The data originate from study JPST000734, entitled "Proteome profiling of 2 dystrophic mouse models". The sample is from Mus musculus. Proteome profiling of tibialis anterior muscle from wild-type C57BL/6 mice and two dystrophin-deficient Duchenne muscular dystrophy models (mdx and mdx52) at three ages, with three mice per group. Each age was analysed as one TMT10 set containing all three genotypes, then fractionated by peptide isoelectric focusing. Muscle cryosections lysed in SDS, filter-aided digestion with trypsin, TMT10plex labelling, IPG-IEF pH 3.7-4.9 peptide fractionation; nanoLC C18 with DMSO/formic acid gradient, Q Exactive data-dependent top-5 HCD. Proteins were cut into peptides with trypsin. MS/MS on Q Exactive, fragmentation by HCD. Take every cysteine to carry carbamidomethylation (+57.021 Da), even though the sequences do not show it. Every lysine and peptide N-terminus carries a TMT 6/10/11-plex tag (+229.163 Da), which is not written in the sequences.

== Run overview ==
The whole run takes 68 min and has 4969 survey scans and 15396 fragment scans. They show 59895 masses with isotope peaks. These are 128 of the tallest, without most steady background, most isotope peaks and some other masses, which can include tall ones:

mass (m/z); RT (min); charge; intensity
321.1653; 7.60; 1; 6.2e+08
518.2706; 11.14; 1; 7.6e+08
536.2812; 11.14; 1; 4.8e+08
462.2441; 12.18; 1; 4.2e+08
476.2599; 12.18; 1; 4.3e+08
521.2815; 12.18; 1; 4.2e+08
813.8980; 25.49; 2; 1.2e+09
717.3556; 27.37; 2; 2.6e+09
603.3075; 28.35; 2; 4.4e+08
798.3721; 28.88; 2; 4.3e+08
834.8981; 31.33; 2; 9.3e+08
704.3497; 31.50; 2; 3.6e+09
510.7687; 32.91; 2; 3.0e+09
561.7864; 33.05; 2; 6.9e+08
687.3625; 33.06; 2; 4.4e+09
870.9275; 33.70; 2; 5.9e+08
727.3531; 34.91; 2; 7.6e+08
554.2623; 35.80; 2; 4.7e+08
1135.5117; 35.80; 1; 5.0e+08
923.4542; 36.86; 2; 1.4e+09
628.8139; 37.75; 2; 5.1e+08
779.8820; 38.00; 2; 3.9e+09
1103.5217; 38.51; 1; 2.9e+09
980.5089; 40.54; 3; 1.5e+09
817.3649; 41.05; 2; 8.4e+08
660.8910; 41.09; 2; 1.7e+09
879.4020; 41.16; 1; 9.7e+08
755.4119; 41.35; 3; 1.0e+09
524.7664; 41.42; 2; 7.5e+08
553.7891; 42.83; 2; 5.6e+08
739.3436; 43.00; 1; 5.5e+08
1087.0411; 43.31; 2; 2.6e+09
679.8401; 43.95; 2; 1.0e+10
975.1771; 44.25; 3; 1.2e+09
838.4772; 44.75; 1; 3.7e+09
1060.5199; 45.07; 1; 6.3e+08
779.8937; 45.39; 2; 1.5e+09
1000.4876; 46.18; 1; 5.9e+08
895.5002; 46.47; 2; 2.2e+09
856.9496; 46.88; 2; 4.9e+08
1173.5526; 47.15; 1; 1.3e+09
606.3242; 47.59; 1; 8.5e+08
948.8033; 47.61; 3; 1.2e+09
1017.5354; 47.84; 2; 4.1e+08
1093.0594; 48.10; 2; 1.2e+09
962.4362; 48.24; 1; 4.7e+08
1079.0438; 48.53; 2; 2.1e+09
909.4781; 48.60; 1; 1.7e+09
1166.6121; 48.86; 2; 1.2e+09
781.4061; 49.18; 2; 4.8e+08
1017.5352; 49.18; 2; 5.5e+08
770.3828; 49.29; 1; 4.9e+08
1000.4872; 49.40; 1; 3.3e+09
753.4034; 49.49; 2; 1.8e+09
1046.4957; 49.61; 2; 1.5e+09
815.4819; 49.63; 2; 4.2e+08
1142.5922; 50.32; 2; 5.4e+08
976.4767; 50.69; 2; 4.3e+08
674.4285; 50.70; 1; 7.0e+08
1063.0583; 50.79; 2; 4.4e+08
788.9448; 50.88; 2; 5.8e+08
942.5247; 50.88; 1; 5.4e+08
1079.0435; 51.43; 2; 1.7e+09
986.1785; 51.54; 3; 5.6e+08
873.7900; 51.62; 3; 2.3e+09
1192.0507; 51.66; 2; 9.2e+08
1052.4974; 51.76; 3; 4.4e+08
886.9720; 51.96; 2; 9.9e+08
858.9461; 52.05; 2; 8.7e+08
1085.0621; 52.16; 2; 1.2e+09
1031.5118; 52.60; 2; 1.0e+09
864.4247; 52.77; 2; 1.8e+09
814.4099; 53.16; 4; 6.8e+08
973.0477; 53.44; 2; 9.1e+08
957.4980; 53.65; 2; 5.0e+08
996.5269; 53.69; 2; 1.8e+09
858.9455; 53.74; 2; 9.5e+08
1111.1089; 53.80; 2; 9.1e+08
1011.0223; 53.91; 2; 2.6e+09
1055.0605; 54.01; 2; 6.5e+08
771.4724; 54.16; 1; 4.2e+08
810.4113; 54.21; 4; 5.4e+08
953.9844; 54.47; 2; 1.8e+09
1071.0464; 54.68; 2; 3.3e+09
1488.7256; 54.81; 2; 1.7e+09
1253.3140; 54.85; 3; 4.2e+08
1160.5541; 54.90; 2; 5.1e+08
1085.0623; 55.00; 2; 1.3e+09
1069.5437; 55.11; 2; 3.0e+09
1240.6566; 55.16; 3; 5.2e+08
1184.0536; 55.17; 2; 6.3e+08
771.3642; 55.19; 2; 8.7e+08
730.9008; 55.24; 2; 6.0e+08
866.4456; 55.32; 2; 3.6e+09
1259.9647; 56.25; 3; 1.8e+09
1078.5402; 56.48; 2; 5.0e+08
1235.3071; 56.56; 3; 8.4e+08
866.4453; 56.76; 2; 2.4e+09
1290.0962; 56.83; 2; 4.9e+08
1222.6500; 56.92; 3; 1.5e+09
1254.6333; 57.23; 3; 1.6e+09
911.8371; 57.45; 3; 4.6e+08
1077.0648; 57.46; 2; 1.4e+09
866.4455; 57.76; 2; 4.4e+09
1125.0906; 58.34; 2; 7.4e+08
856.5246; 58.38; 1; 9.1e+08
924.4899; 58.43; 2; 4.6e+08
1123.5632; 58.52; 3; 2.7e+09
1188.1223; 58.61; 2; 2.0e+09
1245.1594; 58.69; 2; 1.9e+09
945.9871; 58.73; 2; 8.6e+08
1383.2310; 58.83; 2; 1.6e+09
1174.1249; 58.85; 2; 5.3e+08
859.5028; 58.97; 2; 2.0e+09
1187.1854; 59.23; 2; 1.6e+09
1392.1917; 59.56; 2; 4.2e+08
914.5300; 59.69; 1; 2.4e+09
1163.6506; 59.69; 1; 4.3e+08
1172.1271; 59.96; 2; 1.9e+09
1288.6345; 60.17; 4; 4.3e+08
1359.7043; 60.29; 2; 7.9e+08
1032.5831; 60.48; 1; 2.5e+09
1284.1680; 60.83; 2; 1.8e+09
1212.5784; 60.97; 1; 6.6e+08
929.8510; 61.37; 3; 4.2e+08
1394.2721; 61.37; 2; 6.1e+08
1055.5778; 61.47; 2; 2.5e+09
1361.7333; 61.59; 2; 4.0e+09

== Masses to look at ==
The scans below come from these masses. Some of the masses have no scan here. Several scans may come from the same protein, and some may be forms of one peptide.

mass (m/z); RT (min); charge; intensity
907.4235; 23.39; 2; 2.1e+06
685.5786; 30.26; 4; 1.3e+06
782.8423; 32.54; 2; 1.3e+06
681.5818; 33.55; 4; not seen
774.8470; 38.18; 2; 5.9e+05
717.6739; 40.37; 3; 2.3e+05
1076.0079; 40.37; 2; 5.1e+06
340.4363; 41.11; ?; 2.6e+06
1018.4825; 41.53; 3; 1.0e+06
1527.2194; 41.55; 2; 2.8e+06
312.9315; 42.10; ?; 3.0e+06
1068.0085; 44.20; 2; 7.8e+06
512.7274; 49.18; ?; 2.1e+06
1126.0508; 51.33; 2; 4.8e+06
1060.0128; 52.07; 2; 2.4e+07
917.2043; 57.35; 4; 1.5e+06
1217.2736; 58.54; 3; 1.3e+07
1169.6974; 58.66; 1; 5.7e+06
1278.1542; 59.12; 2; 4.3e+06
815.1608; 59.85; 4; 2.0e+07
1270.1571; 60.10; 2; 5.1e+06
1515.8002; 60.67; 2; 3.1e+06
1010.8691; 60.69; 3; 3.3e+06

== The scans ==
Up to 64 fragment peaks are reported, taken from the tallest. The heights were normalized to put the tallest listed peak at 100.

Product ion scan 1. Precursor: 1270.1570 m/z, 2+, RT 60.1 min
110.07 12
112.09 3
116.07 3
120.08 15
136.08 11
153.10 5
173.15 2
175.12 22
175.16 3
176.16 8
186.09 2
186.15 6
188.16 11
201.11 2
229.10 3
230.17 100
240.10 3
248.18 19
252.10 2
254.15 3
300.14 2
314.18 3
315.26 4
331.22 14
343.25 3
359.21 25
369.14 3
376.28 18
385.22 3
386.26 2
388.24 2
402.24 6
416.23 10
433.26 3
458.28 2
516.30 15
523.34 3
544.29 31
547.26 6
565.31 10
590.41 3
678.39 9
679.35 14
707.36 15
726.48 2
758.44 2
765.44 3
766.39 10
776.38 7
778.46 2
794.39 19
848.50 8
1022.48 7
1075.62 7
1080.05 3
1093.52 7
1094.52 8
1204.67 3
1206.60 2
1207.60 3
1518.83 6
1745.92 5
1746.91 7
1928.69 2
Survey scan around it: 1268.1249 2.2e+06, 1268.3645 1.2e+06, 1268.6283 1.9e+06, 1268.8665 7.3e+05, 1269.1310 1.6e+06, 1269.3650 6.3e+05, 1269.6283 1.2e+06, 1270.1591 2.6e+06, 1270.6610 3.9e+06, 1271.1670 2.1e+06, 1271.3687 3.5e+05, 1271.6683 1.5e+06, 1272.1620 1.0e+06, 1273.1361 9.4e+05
Peak labels: 175.12 y_1 +R | 402.24 y_4 +AGV | 565.31 y_5 +Y | 678.39 y_6 +I | 848.50 y_8 +AV | 1075.62 y_10 +QV | 1204.67 y_11 +E | 1745.92 y_16 | 359.21 b_1 +Q(deam) | 416.23 b_2 +G | 544.29 b_3 +Q | 707.36 b_4 +Y | 794.39 b_5 +S | 1022.48 b_7 +PM | 1093.52 b_8 +A | 1206.60 b_9 +I | 314.18 y_3-NH3 | 385.22 y_4-NH3 | 776.38 b_5-H2O | 331.22 a_1 | 388.24 a_2 | 516.30 a_3 | 766.39 a_5 | 186.09 internal GQ | 201.11 internal PM-CO | 229.10 internal PM | 300.14 internal PMA | 112.09 R-NH3 immonium | 136.08 Y immonium | 230.17 cleaved tag | 1094.52 b_8+i | 1207.60 b_9+i | 1746.91 y_16+i
Hits:
#1 Q(deam)GQYSPMAIEEQVAVIYAGVR, 99%
Source protein: ATP synthase F(1) complex subunit alpha, mitochondrial (Atp5f1a, Q03265)

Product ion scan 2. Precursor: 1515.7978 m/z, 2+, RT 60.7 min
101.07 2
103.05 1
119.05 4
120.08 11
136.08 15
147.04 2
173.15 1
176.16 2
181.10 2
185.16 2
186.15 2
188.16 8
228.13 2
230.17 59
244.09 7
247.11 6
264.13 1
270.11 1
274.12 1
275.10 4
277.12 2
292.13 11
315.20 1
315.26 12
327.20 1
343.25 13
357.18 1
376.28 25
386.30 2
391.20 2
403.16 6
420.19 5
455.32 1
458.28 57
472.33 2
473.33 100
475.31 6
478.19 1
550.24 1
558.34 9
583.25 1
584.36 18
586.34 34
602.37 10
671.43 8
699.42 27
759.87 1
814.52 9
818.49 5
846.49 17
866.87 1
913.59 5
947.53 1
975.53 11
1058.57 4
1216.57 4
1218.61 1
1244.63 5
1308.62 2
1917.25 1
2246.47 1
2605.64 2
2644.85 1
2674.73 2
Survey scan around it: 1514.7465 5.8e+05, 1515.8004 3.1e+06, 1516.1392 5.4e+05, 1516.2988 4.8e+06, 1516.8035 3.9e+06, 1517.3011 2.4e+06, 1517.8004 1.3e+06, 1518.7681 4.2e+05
Peak labels: 376.28 y_1 +K | 473.33 y_2 +P | 602.37 y_3 +E | 814.52 y_5 +LV | 913.59 y_6 +V | 343.25 b_1 +L | 458.28 b_2 +D | 586.34 b_3 +Q | 699.42 b_4 +L | 846.49 b_5 +F | 975.53 b_6 +E | 1308.62 b_9 +M(ox)AD | 455.32 y_2-H2O | 584.36 y_3-H2O | 1058.57 b_7-CH4SO | 1244.63 b_9-CH4SO | 315.26 a_1 | 558.34 a_3 | 671.43 a_4 | 818.49 a_5 | 947.53 a_6 | 228.13 internal QV | 244.09 internal DQ | 264.13 internal QY-CO | 277.12 internal FE | 292.13 internal QY | 327.20 internal QVV | 357.18 internal DQL | 391.20 internal YQV | 420.19 internal QYQ | 478.19 internal ADQY | 583.25 internal QYQY | 101.07 Q immonium | 120.08 F immonium | 136.08 Y immonium | 230.17 cleaved tag
Hits:
#1 LDQLFEM(ox)ADQYQYQVVLVEPK, 99%
Source protein: 2',3'-cyclic-nucleotide 3'-phosphodiesterase (Cnp, P16330)

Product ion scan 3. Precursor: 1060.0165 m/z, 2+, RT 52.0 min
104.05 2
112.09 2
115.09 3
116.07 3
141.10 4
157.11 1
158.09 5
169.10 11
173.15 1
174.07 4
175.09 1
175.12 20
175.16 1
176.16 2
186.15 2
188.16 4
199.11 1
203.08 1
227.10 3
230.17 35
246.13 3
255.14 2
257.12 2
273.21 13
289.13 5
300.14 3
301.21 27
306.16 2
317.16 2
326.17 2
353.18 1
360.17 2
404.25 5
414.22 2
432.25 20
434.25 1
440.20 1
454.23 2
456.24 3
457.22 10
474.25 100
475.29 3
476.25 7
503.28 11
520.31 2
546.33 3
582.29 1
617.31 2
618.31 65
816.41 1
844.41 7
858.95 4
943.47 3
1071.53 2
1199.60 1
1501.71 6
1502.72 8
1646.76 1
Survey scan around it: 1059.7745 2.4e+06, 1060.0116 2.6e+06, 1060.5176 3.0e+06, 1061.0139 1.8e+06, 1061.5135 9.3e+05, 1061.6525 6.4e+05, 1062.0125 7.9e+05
Peak labels: 175.12 y_1 +R | 306.16 y_2 +M | 474.25 y_4 +PA | 1501.71 y_13 | 301.21 b_1 +A | 432.25 b_2 +M | 503.28 b_3 +A | 618.31 b_4 +D | 844.41 b_6 +PE | 943.47 b_7 +V | 1071.53 b_8 +Q | 1199.60 b_9 +Q | 157.11 y_1-H2O | 158.09 y_1-NH3 | 289.13 y_2-NH3 | 360.17 y_3-NH3 | 456.24 y_4-H2O | 457.22 y_4-NH3 | 273.21 a_1 | 404.25 a_2 | 475.29 a_3 | 816.41 a_6 | 141.10 internal PA-CO | 169.10 internal PA | 175.09 internal MA-CO | 199.11 internal PE-CO | 203.08 internal MA | 227.10 internal PE | 257.12 internal QQ | 300.14 internal PAM | 326.17 internal PEV | 454.23 internal PEVQ | 582.29 internal PEVQQ | 104.05 M immonium | 112.09 R-NH3 immonium | 230.17 cleaved tag | 1502.72 y_13+i
Hits:
#1 AMADPEVQQIMSDPAMR, 99%
Source protein: Stress-induced-phosphoprotein 1 (Stip1, Q60864)

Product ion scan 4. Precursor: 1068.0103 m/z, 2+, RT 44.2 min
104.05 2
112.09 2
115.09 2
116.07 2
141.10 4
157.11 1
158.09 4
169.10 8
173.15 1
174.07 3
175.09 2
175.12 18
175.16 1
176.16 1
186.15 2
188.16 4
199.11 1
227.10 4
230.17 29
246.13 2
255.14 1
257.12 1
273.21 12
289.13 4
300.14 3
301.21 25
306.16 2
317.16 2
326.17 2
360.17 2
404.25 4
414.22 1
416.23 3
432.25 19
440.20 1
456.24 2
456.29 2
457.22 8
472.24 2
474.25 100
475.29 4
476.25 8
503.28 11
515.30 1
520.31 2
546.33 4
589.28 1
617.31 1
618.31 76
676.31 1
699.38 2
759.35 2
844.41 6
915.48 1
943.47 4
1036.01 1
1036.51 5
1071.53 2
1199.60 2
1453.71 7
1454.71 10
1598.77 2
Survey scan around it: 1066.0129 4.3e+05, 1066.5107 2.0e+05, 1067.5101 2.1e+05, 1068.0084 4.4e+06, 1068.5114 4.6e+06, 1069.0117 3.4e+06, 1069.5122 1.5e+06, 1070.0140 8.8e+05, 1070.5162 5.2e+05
Against scan 3, this peptide measures about 15.99 Da heavier. Shared peaks include that scan's b_4, b_6, b_7, b_8, b_9, y_1, y_2 and y_4.
Peak labels: 175.12 y_1 +R | 306.16 y_2 +M | 474.25 y_4 +PA | 589.28 y_5 +D | 676.31 y_6 +S | 301.21 b_1 +A | 432.25 b_2 +M | 503.28 b_3 +A | 618.31 b_4 +D | 844.41 b_6 +PE | 943.47 b_7 +V | 1071.53 b_8 +Q | 1199.60 b_9 +Q | 157.11 y_1-H2O | 158.09 y_1-NH3 | 289.13 y_2-NH3 | 360.17 y_3-NH3 | 456.24 y_4-H2O | 457.22 y_4-NH3 | 759.35 y_7-CH4SO | 1453.71 y_13-CH4SO | 273.21 a_1 | 404.25 a_2 | 475.29 a_3 | 915.48 a_7 | 1036.01 p-CH4SO(2+) | 141.10 internal PA-CO | 169.10 internal PA | 199.11 internal PE-CO | 227.10 internal PE | 257.12 internal QQ | 300.14 internal PAM | 326.17 internal PEV | 104.05 M immonium | 112.09 R-NH3 immonium | 230.17 cleaved tag | 1454.71 y_13-CH4SO+i
Hits:
#1 AMADPEVQQIM(ox)SDPAMR, 99%
Source protein: Stress-induced-phosphoprotein 1 (Stip1, Q60864)

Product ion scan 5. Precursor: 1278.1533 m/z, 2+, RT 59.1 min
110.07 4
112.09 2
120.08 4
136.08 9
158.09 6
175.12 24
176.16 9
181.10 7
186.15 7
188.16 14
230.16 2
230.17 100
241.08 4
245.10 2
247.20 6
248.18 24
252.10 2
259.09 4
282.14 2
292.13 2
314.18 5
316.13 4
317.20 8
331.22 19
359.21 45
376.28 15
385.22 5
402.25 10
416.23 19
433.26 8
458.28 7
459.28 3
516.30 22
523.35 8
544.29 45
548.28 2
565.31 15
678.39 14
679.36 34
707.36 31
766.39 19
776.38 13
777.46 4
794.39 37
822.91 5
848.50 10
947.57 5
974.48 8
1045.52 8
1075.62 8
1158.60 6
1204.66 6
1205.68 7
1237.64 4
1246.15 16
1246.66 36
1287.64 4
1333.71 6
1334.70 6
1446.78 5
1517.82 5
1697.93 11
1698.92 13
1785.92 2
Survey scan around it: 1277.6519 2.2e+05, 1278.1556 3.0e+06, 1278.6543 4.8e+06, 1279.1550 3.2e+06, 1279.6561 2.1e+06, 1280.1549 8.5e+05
Relative to scan 1, this peptide measures about 15.99 Da heavier. The peaks in common include that scan's b_5, y_1, y_4, y_5, y_6, y_8, y_10 and y_11.
Peak labels: 175.12 y_1 +R | 402.25 y_4 +AGV | 565.31 y_5 +Y | 678.39 y_6 +I | 777.46 y_7 +V | 848.50 y_8 +A | 947.57 y_9 +V | 1075.62 y_10 +Q | 1204.66 y_11 +E | 1333.71 y_12 +E | 1446.78 y_13 +I | 359.21 b_1 +Q(deam) | 416.23 b_2 +G | 544.29 b_3 +Q | 707.36 b_4 +Y | 794.39 b_5 +S | 158.09 y_1-NH3 | 314.18 y_3-NH3 | 385.22 y_4-NH3 | 548.28 y_5-NH3 | 1697.93 y_16-CH4SO | 776.38 b_5-H2O | 974.48 b_7-CH4SO | 1045.52 b_8-CH4SO | 1158.60 b_9-CH4SO | 1287.64 b_10-CH4SO | 331.22 a_1 | 516.30 a_3 | 679.36 a_4 | 766.39 a_5 | 1246.15 p-CH4SO(2+) | 241.08 internal EE-H2O | 245.10 internal PM(ox) | 259.09 internal EE | 292.13 internal QY | 316.13 internal PM(ox)A | 112.09 R-NH3 immonium | 136.08 Y immonium | 230.17 cleaved tag | 1246.66 p-CH4SO(2+)+i | 1334.70 y_12+i | 1698.92 y_16-CH4SO+i
Hits:
#1 Q(deam)GQYSPM(ox)AIEEQVAVIYAGVR, 95%
Source protein: ATP synthase F(1) complex subunit alpha, mitochondrial (Atp5f1a, Q03265)

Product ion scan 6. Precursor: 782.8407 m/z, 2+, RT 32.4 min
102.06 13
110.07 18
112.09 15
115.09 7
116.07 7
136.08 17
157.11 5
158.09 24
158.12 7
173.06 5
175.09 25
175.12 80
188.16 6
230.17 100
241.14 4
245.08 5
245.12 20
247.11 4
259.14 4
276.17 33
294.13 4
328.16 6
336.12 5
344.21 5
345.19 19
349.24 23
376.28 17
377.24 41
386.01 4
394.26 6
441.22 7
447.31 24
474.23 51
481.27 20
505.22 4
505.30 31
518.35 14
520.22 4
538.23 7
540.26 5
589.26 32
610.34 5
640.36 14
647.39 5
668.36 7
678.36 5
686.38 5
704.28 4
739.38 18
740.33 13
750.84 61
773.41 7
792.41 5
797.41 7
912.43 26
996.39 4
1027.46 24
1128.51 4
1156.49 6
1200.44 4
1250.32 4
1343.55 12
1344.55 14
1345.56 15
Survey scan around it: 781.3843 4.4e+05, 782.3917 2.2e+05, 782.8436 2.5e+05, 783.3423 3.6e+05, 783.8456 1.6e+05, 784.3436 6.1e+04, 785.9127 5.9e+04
Peak labels: 175.12 y_1 +R | 538.23 y_4 +EM(ox)S | 377.24 b_1 +F | 505.30 b_2 +Q | 668.36 b_3 +Y | 797.41 b_4 +E | 912.43 b_5 +D | 1027.46 b_6 +D | 1156.49 b_7 +E | 157.11 y_1-H2O | 158.09 y_1-NH3 | 245.12 y_2-NH3 | 345.19 y_3-CH4SO | 474.23 y_4-CH4SO | 520.22 y_4-H2O | 589.26 y_5-CH4SO | 704.28 y_6-CH4SO | 996.39 y_8-CH4SO | 349.24 a_1 | 640.36 a_3 | 750.84 p-CH4SO(2+) | 102.06 E immonium | 112.09 R-NH3 immonium | 136.08 Y immonium | 230.17 cleaved tag
Hits:
#1 FQYEDDEM(ox)SR, 99%
Source protein: Telomere length regulation protein TEL2 homolog (Telo2, Q9DC40)

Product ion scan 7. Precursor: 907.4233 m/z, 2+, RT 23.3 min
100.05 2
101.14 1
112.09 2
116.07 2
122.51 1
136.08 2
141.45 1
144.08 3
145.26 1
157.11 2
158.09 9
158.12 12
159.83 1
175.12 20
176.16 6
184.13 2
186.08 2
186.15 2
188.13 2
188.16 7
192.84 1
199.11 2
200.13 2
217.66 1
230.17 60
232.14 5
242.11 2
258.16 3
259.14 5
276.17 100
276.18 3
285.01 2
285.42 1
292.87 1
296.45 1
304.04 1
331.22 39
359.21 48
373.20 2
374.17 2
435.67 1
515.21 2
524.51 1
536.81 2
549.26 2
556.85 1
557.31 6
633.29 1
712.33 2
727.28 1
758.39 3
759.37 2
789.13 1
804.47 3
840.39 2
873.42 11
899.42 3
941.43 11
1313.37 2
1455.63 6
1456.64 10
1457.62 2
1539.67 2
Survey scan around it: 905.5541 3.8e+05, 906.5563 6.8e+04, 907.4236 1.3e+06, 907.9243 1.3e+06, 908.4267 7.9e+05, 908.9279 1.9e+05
Peak labels: 175.12 y_1 +R | 276.17 y_2 +T | 549.26 y_5 +SAD | 712.33 y_6 +Y | 840.39 y_7 +Q | 941.43 y_8 +T | 1455.63 y_13 | 359.21 b_1 +E | 557.31 b_3 +PT | 758.39 b_5 +SN | 873.42 b_6 +D | 157.11 y_1-H2O | 158.09 y_1-NH3 | 258.16 y_2-H2O | 259.14 y_2-NH3 | 374.17 y_3-NH3 | 331.22 a_1 | 199.11 internal PT | 515.21 internal PTSND | 112.09 R-NH3 immonium | 136.08 Y immonium | 230.17 cleaved tag
Hits:
#1 EPTSNDTQYSADTR, 99%
Source protein: Phosphatidylinositol 4-phosphate 5-kinase type-1 alpha (Pip5k1a, P70182)

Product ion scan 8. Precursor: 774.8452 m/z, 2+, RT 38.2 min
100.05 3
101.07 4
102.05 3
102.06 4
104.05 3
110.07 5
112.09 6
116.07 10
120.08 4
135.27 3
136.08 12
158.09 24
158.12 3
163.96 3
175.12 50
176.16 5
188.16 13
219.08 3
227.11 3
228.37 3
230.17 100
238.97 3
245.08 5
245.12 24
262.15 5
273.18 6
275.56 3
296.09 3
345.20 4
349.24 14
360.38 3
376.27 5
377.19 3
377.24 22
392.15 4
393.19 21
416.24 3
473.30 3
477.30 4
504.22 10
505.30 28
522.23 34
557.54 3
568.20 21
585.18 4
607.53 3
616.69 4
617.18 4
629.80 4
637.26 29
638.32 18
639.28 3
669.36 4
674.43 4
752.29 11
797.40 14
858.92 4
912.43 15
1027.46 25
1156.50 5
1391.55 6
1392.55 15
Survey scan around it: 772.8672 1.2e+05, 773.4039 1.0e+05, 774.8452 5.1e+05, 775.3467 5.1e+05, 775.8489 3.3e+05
Against scan 6, the neutral mass is about 15.99 Da lighter. Shared peaks include scan 6's b_1, b_2, b_4, b_5, b_6, b_7 and y_1. Moved by the same mass: scan 6's y_4 to 522.23.
Peak labels: 175.12 y_1 +R | 262.15 y_2 +S | 393.19 y_3 +M | 522.23 y_4 +E | 637.26 y_5 +D | 752.29 y_6 +D | 377.24 b_1 +F | 505.30 b_2 +Q | 797.40 b_4 +YE | 912.43 b_5 +D | 1027.46 b_6 +D | 1156.50 b_7 +E | 158.09 y_1-NH3 | 245.12 y_2-NH3 | 504.22 y_4-H2O | 349.24 a_1 | 477.30 a_2 | 219.08 internal MS | 245.08 internal ED | 101.07 Q immonium | 102.06 E immonium | 104.05 M immonium | 112.09 R-NH3 immonium | 120.08 F immonium | 136.08 Y immonium | 230.17 cleaved tag
Hits:
#1 FQYEDDEMSR, 99%
Source protein: Telomere length regulation protein TEL2 homolog (Telo2, Q9DC40)

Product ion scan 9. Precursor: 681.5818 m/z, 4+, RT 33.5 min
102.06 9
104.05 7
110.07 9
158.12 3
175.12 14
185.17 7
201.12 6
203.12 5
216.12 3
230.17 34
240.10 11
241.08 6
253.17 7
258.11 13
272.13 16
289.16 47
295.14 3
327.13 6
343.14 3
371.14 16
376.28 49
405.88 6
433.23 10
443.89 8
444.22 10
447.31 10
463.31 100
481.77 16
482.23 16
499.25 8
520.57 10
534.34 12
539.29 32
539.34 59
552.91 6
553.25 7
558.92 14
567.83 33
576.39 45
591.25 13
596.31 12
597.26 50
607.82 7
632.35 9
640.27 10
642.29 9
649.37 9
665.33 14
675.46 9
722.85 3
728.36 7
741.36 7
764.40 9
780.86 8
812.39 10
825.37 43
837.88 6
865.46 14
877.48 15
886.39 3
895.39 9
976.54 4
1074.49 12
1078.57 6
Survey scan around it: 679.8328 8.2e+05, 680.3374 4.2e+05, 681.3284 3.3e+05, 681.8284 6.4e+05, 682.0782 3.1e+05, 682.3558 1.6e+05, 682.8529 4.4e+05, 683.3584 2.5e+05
Peak labels: 376.28 y_1 +K | 463.31 y_2 +S | 576.39 y_3 +I | 675.46 y_4 +V | 481.77 b_4(2+) | 539.29 b_5(2+) +D | 607.82 b_6(2+) +H | 665.33 b_7(2+) +D | 443.89 b_7(3+) | 722.85 b_8(2+) +D | 482.23 b_8(3+) | 520.57 b_9(3+) +D | 837.88 b_10(2+) +D | 558.92 b_10(3+) | 895.39 b_11(2+) +D | 597.26 b_11(3+) | 640.27 b_12(3+) +E | 886.39 b_11-H2O(2+) | 201.12 internal IS | 102.06 E immonium | 104.05 M immonium | 110.07 H immonium | 230.17 cleaved tag | 444.22 b_7(3+)+i
Hits:
#1 KMEDDHDDDDDEEVISK with an M+1 precursor, 99%
Source protein: General transcription factor 3C polypeptide 1 (Gtf3c1, Q8K284)

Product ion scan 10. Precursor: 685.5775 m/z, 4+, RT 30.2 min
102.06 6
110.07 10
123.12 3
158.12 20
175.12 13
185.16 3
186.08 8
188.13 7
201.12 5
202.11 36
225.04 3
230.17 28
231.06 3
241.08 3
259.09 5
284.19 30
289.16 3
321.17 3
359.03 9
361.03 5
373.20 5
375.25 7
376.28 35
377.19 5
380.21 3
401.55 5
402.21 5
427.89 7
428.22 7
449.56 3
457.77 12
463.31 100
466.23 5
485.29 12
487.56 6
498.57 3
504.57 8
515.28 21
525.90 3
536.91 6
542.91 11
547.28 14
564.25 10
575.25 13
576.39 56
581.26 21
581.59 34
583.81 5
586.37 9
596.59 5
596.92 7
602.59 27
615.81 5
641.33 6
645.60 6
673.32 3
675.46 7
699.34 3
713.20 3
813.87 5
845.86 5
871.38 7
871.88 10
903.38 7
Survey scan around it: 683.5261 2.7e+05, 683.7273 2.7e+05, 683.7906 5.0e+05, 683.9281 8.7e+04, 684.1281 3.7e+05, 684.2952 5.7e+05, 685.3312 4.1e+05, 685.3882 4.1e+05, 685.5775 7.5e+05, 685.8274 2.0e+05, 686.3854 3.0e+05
Peak labels: 376.28 y_1 +K | 463.31 y_2 +S | 576.39 y_3 +I | 675.46 y_4 +V | 547.28 b_5(2+) | 615.81 b_6(2+) +H | 673.32 b_7(2+) +D | 487.56 b_8(3+) +D | 525.90 b_9(3+) +D | 845.86 b_10(2+) +D | 564.25 b_10(3+) | 903.38 b_11(2+) +D | 602.59 b_11(3+) | 645.60 b_12(3+) +E | 871.88 y_13-H2O(2+) | 201.12 internal IS | 231.06 internal DD | 241.08 internal EE-H2O | 259.09 internal EE | 102.06 E immonium | 110.07 H immonium | 230.17 cleaved tag
Hits:
#1 KM(ox)EDDHDDDDDEEVISK with an M+1 precursor, 99%
Source protein: General transcription factor 3C polypeptide 1 (Gtf3c1, Q8K284)

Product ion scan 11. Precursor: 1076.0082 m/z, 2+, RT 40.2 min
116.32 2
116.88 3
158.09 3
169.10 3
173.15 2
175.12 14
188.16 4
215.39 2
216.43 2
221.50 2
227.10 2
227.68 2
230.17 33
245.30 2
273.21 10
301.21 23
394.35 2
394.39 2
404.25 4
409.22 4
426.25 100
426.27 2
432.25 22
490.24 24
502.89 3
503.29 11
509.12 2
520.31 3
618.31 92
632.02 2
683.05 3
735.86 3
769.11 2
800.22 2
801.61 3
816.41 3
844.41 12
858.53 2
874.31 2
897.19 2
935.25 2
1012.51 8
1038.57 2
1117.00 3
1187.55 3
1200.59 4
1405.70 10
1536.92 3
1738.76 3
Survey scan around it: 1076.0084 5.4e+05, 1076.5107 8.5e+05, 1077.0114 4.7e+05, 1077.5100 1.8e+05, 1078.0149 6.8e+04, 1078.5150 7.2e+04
Relative to scan 4, the neutral mass is about 16.00 Da heavier. The peaks in common include that scan's b_1, b_2, b_3, b_4, b_6 and y_1. Moved by the same mass: scan 4's y_4 to 490.24.
Peak labels: 175.12 y_1 +R | 490.24 y_4 +PAM(ox) | 301.21 b_1 +A | 432.25 b_2 +M | 503.29 b_3 +A | 618.31 b_4 +D | 844.41 b_6 +PE | 158.09 y_1-NH3 | 426.25 y_4-CH4SO | 273.21 a_1 | 404.25 a_2 | 169.10 internal PA | 227.10 internal PE | 230.17 cleaved tag
Hits:
#1 AMADPEVQQIM(ox)SDPAM(ox)R, 90%
Source protein: Stress-induced-phosphoprotein 1 (Stip1, Q60864)

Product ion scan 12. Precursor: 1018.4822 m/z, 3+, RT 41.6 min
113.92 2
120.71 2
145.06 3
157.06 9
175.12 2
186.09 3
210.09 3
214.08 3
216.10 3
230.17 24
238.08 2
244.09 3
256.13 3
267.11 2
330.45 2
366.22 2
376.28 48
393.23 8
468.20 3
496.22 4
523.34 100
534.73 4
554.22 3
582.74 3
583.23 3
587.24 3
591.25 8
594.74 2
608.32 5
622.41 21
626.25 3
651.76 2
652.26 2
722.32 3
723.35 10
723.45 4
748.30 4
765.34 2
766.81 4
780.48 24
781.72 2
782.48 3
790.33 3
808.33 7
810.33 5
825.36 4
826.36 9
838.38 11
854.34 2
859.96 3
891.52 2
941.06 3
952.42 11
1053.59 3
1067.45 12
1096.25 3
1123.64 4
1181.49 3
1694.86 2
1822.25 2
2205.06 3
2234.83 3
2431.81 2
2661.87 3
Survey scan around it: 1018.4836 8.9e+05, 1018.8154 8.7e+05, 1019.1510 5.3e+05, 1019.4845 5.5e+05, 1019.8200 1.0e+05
Peak labels: 376.28 y_1 +K | 523.34 y_2 +F | 622.41 y_3 +V | 723.45 y_4 +T | 780.48 y_5 +G | 1123.64 y_9 | 393.23 b_1 +Y | 608.32 b_3 +SQ | 723.35 b_4 +D | 838.38 b_5 +D | 952.42 b_6 +N | 1067.45 b_7 +D | 1181.49 b_9 +GG | 891.52 y_6-NH3 | 145.06 internal GS | 186.09 internal QG | 216.10 internal SQ | 244.09 internal QD | 230.17 cleaved tag
Hits:
#1 YSQDDNDGGSSSSGASSVAGSQGTVFK, 99%
Source protein: SUN domain-containing protein 2 (Sun2, Q8BJS4)

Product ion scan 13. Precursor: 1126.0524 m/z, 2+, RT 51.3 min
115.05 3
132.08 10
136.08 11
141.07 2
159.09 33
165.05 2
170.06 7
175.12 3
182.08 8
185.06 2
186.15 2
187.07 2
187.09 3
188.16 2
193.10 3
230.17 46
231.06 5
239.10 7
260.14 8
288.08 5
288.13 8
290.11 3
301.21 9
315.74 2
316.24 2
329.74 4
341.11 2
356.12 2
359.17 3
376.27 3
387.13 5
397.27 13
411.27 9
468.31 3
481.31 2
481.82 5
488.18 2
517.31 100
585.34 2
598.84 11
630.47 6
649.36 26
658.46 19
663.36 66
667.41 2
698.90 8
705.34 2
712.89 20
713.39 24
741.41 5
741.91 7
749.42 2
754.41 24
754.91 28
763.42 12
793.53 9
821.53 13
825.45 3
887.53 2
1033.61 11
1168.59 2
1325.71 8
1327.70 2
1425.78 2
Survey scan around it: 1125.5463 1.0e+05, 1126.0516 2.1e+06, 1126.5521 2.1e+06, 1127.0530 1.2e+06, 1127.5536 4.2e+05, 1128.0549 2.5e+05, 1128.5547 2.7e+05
Peak labels: 182.08 y_1 +Y | 239.10 y_2 +G | 301.21 b_1 +A | 658.46 b_2 +K | 821.53 b_3 +Y | 1033.61 b_5 +PD | 1325.71 b_7 +YE | 663.36 b_7(2+) | 712.89 b_8(2+) +V | 763.42 b_9(2+) +T | 754.41 b_9-H2O(2+) | 630.47 a_2 | 793.53 a_3 | 187.07 internal AD | 231.06 internal DD | 260.14 internal TW-CO | 288.08 internal DDG | 288.13 internal TW | 359.17 internal TWA | 488.18 internal WADD | 136.08 Y immonium | 159.09 W immonium | 230.17 cleaved tag | 713.39 b_8(2+)+i | 754.91 b_9-H2O(2+)+i
Hits:
#1 AKYPDYEVTWADDGY, 99%
Source protein: 14 kDa phosphohistidine phosphatase (Phpt1, Q9DAK9)

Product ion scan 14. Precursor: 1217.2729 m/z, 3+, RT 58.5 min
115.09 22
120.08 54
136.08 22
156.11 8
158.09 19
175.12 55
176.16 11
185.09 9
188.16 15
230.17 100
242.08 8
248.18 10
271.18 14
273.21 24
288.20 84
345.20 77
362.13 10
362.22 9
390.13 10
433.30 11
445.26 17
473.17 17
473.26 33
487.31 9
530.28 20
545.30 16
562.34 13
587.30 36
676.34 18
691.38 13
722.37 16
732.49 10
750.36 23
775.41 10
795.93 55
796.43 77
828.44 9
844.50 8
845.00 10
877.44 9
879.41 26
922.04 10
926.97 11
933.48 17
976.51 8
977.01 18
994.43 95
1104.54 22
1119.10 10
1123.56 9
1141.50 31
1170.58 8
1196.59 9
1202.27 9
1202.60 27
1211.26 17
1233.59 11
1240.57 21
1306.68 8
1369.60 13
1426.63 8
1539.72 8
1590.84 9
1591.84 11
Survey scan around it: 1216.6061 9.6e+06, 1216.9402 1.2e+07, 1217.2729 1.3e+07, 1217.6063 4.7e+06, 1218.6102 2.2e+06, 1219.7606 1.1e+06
Peak labels: 175.12 y_1 +R | 288.20 y_2 +L | 545.30 y_5 +GAE | 676.34 y_6 +M | 775.41 y_7 +V | 933.48 y_9 +GT | 1104.54 y_11 +GN | 1233.59 y_12 +E | 1590.84 y_13 +K | 795.93 y_13(2+) | 926.97 y_15(2+) +FD | 976.51 y_16(2+) +V | 345.20 b_1 +D | 473.26 b_2 +Q | 530.28 b_3 +G | 587.30 b_4 +G | 750.36 b_5 +Y | 879.41 b_6 +E | 994.43 b_7 +D | 1141.50 b_8 +F | 1240.57 b_9 +V | 1369.60 b_10 +E | 1426.63 b_11 +G | 1539.72 b_12 +L | 158.09 y_1-NH3 | 271.18 y_2-NH3 | 445.26 a_2 | 722.37 a_5 | 487.31 internal KE | 120.08 F immonium | 136.08 Y immonium | 230.17 cleaved tag | 796.43 y_13(2+)+i | 977.01 y_16(2+)+i | 1591.84 y_13+i
Hits:
#1 DQGGYEDFVEGLRVFDKEGNGTVMGAELR with an M+3 precursor, 85%
Source protein: Myosin light chain 1/3, skeletal muscle isoform (Myl1, P05977)

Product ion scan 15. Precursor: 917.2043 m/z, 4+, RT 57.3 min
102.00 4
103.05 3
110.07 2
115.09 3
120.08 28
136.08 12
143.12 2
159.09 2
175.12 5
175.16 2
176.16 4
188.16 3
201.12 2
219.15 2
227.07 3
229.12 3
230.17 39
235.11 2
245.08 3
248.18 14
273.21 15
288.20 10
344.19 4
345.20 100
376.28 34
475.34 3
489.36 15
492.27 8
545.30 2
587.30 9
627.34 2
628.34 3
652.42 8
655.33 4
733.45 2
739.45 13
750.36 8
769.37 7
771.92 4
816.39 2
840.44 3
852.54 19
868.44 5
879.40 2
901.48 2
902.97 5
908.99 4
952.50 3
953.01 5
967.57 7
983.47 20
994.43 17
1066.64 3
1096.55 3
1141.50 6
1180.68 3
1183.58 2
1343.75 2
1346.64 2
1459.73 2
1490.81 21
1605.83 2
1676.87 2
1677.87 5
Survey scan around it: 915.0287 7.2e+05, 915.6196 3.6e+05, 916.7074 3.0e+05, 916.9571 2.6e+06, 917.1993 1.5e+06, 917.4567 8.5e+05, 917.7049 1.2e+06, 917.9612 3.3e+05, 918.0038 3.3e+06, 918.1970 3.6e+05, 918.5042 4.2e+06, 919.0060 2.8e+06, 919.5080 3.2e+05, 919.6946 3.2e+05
Peak labels: 175.12 y_1 +R | 288.20 y_2 +L | 545.30 y_5 +GAE | 345.20 b_1 +D | 587.30 b_4 +QGG | 750.36 b_5 +Y | 879.40 b_6 +E | 994.43 b_7 +D | 1141.50 b_8 +F | 628.34 y_6-CH4SO | 120.08 F immonium | 136.08 Y immonium | 230.17 cleaved tag
Hits:
#1 DQGGYEDFVEGLRVFDKEGN(deam)GTVM(ox)GAELR with an M+2 precursor, 85%
Source protein: Myosin light chain 1/3, skeletal muscle isoform (Myl1, P05977)

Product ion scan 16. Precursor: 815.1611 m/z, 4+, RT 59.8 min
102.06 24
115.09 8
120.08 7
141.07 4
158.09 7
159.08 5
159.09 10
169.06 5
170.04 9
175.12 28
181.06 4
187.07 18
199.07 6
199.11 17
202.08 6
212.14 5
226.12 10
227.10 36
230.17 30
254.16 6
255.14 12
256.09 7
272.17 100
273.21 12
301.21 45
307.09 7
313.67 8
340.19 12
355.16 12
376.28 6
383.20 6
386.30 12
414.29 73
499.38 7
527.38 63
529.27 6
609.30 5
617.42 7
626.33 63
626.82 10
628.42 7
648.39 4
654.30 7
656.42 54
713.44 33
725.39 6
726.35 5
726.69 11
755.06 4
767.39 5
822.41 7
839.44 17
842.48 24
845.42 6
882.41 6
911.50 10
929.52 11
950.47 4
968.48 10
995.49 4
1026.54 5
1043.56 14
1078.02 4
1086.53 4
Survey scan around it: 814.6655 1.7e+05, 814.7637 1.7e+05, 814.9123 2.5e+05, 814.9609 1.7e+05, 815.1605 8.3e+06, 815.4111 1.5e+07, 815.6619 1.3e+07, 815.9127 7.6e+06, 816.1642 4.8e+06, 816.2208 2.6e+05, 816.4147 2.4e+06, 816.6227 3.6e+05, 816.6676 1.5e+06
Peak labels: 175.12 y_1 +R | 272.17 y_2 +P | 529.27 y_4 +QE | 626.33 y_5 +P | 313.67 y_5(2+) | 725.39 y_6 +V | 839.44 y_7 +N | 968.48 y_8 +E | 301.21 b_1 +A | 414.29 b_2 +L | 527.38 b_3 +L | 656.42 b_4 +E | 713.44 b_5 +G | 842.48 b_6 +E | 929.52 b_7 +S | 1043.56 b_8 +N | 158.09 y_1-NH3 | 254.16 y_2-H2O | 255.14 y_2-NH3 | 383.20 y_3-H2O | 609.30 y_5-NH3 | 822.41 y_7-NH3 | 950.47 y_8-H2O | 911.50 b_7-H2O | 1026.54 b_8-NH3 | 273.21 a_1 | 386.30 a_2 | 499.38 a_3 | 628.42 a_4 | 159.08 internal EG-CO | 169.06 internal EG-H2O | 187.07 internal EG | 199.11 internal PE-CO | 202.08 internal SN | 226.12 internal PQ | 227.10 internal PE | 340.19 internal PEI | 355.16 internal PQE | 102.06 E immonium | 159.09 W immonium | 230.17 cleaved tag
Hits:
#1 ALLEGESNPEILIWTENIENVPQEPR plus a calcium ion in place of two protons (+37.947 Da), site not determined, 90%
Source protein: Synemin (Synm, Q70IV5)

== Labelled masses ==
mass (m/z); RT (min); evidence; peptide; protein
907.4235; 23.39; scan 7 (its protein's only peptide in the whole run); EPTSNDTQYSADTR; Pip5k1a (rests on one peptide)
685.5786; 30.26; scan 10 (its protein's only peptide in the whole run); KM(ox)EDDHDDDDDEEVISK with an M+1 precursor; Gtf3c1 (rests on one peptide)
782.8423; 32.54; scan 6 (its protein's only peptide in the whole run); FQYEDDEM(ox)SR; Telo2 (rests on one peptide)
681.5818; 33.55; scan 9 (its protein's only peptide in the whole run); KMEDDHDDDDDEEVISK with an M+1 precursor; Gtf3c1 (rests on one peptide)
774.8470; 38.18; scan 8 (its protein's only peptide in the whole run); FQYEDDEMSR; Telo2 (rests on one peptide)
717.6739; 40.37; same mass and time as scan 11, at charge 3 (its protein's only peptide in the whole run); AMADPEVQQIM(ox)SDPAM(ox)R; Stip1 (rests on one peptide)
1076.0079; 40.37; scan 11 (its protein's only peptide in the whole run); AMADPEVQQIM(ox)SDPAM(ox)R; Stip1 (rests on one peptide)
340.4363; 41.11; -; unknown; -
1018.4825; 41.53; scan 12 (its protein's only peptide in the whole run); YSQDDNDGGSSSSGASSVAGSQGTVFK; Sun2 (rests on one peptide)
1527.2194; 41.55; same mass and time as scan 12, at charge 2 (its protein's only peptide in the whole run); YSQDDNDGGSSSSGASSVAGSQGTVFK; Sun2 (rests on one peptide)
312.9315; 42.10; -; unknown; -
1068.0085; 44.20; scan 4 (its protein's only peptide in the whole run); AMADPEVQQIM(ox)SDPAMR; Stip1 (rests on one peptide)
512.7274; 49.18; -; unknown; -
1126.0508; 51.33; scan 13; AKYPDYEVTWADDGY; Phpt1
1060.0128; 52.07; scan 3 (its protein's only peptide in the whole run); AMADPEVQQIMSDPAMR; Stip1 (rests on one peptide)
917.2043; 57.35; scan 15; DQGGYEDFVEGLRVFDKEGN(deam)GTVM(ox)GAELR with an M+2 precursor; Myl1
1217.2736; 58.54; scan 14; DQGGYEDFVEGLRVFDKEGNGTVMGAELR with an M+3 precursor; Myl1
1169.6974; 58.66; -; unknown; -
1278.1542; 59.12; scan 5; Q(deam)GQYSPM(ox)AIEEQVAVIYAGVR; Atp5f1a
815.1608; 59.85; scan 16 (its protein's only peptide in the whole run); ALLEGESNPEILIWTENIENVPQEPR, carrying a calcium ion in place of two protons (+37.947 Da) at an undetermined site; Synm (rests on one peptide)
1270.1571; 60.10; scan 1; Q(deam)GQYSPMAIEEQVAVIYAGVR; Atp5f1a
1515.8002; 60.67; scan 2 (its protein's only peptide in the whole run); LDQLFEM(ox)ADQYQYQVVLVEPK; Cnp (rests on one peptide)
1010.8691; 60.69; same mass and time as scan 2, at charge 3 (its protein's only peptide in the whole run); LDQLFEM(ox)ADQYQYQVVLVEPK; Cnp (rests on one peptide)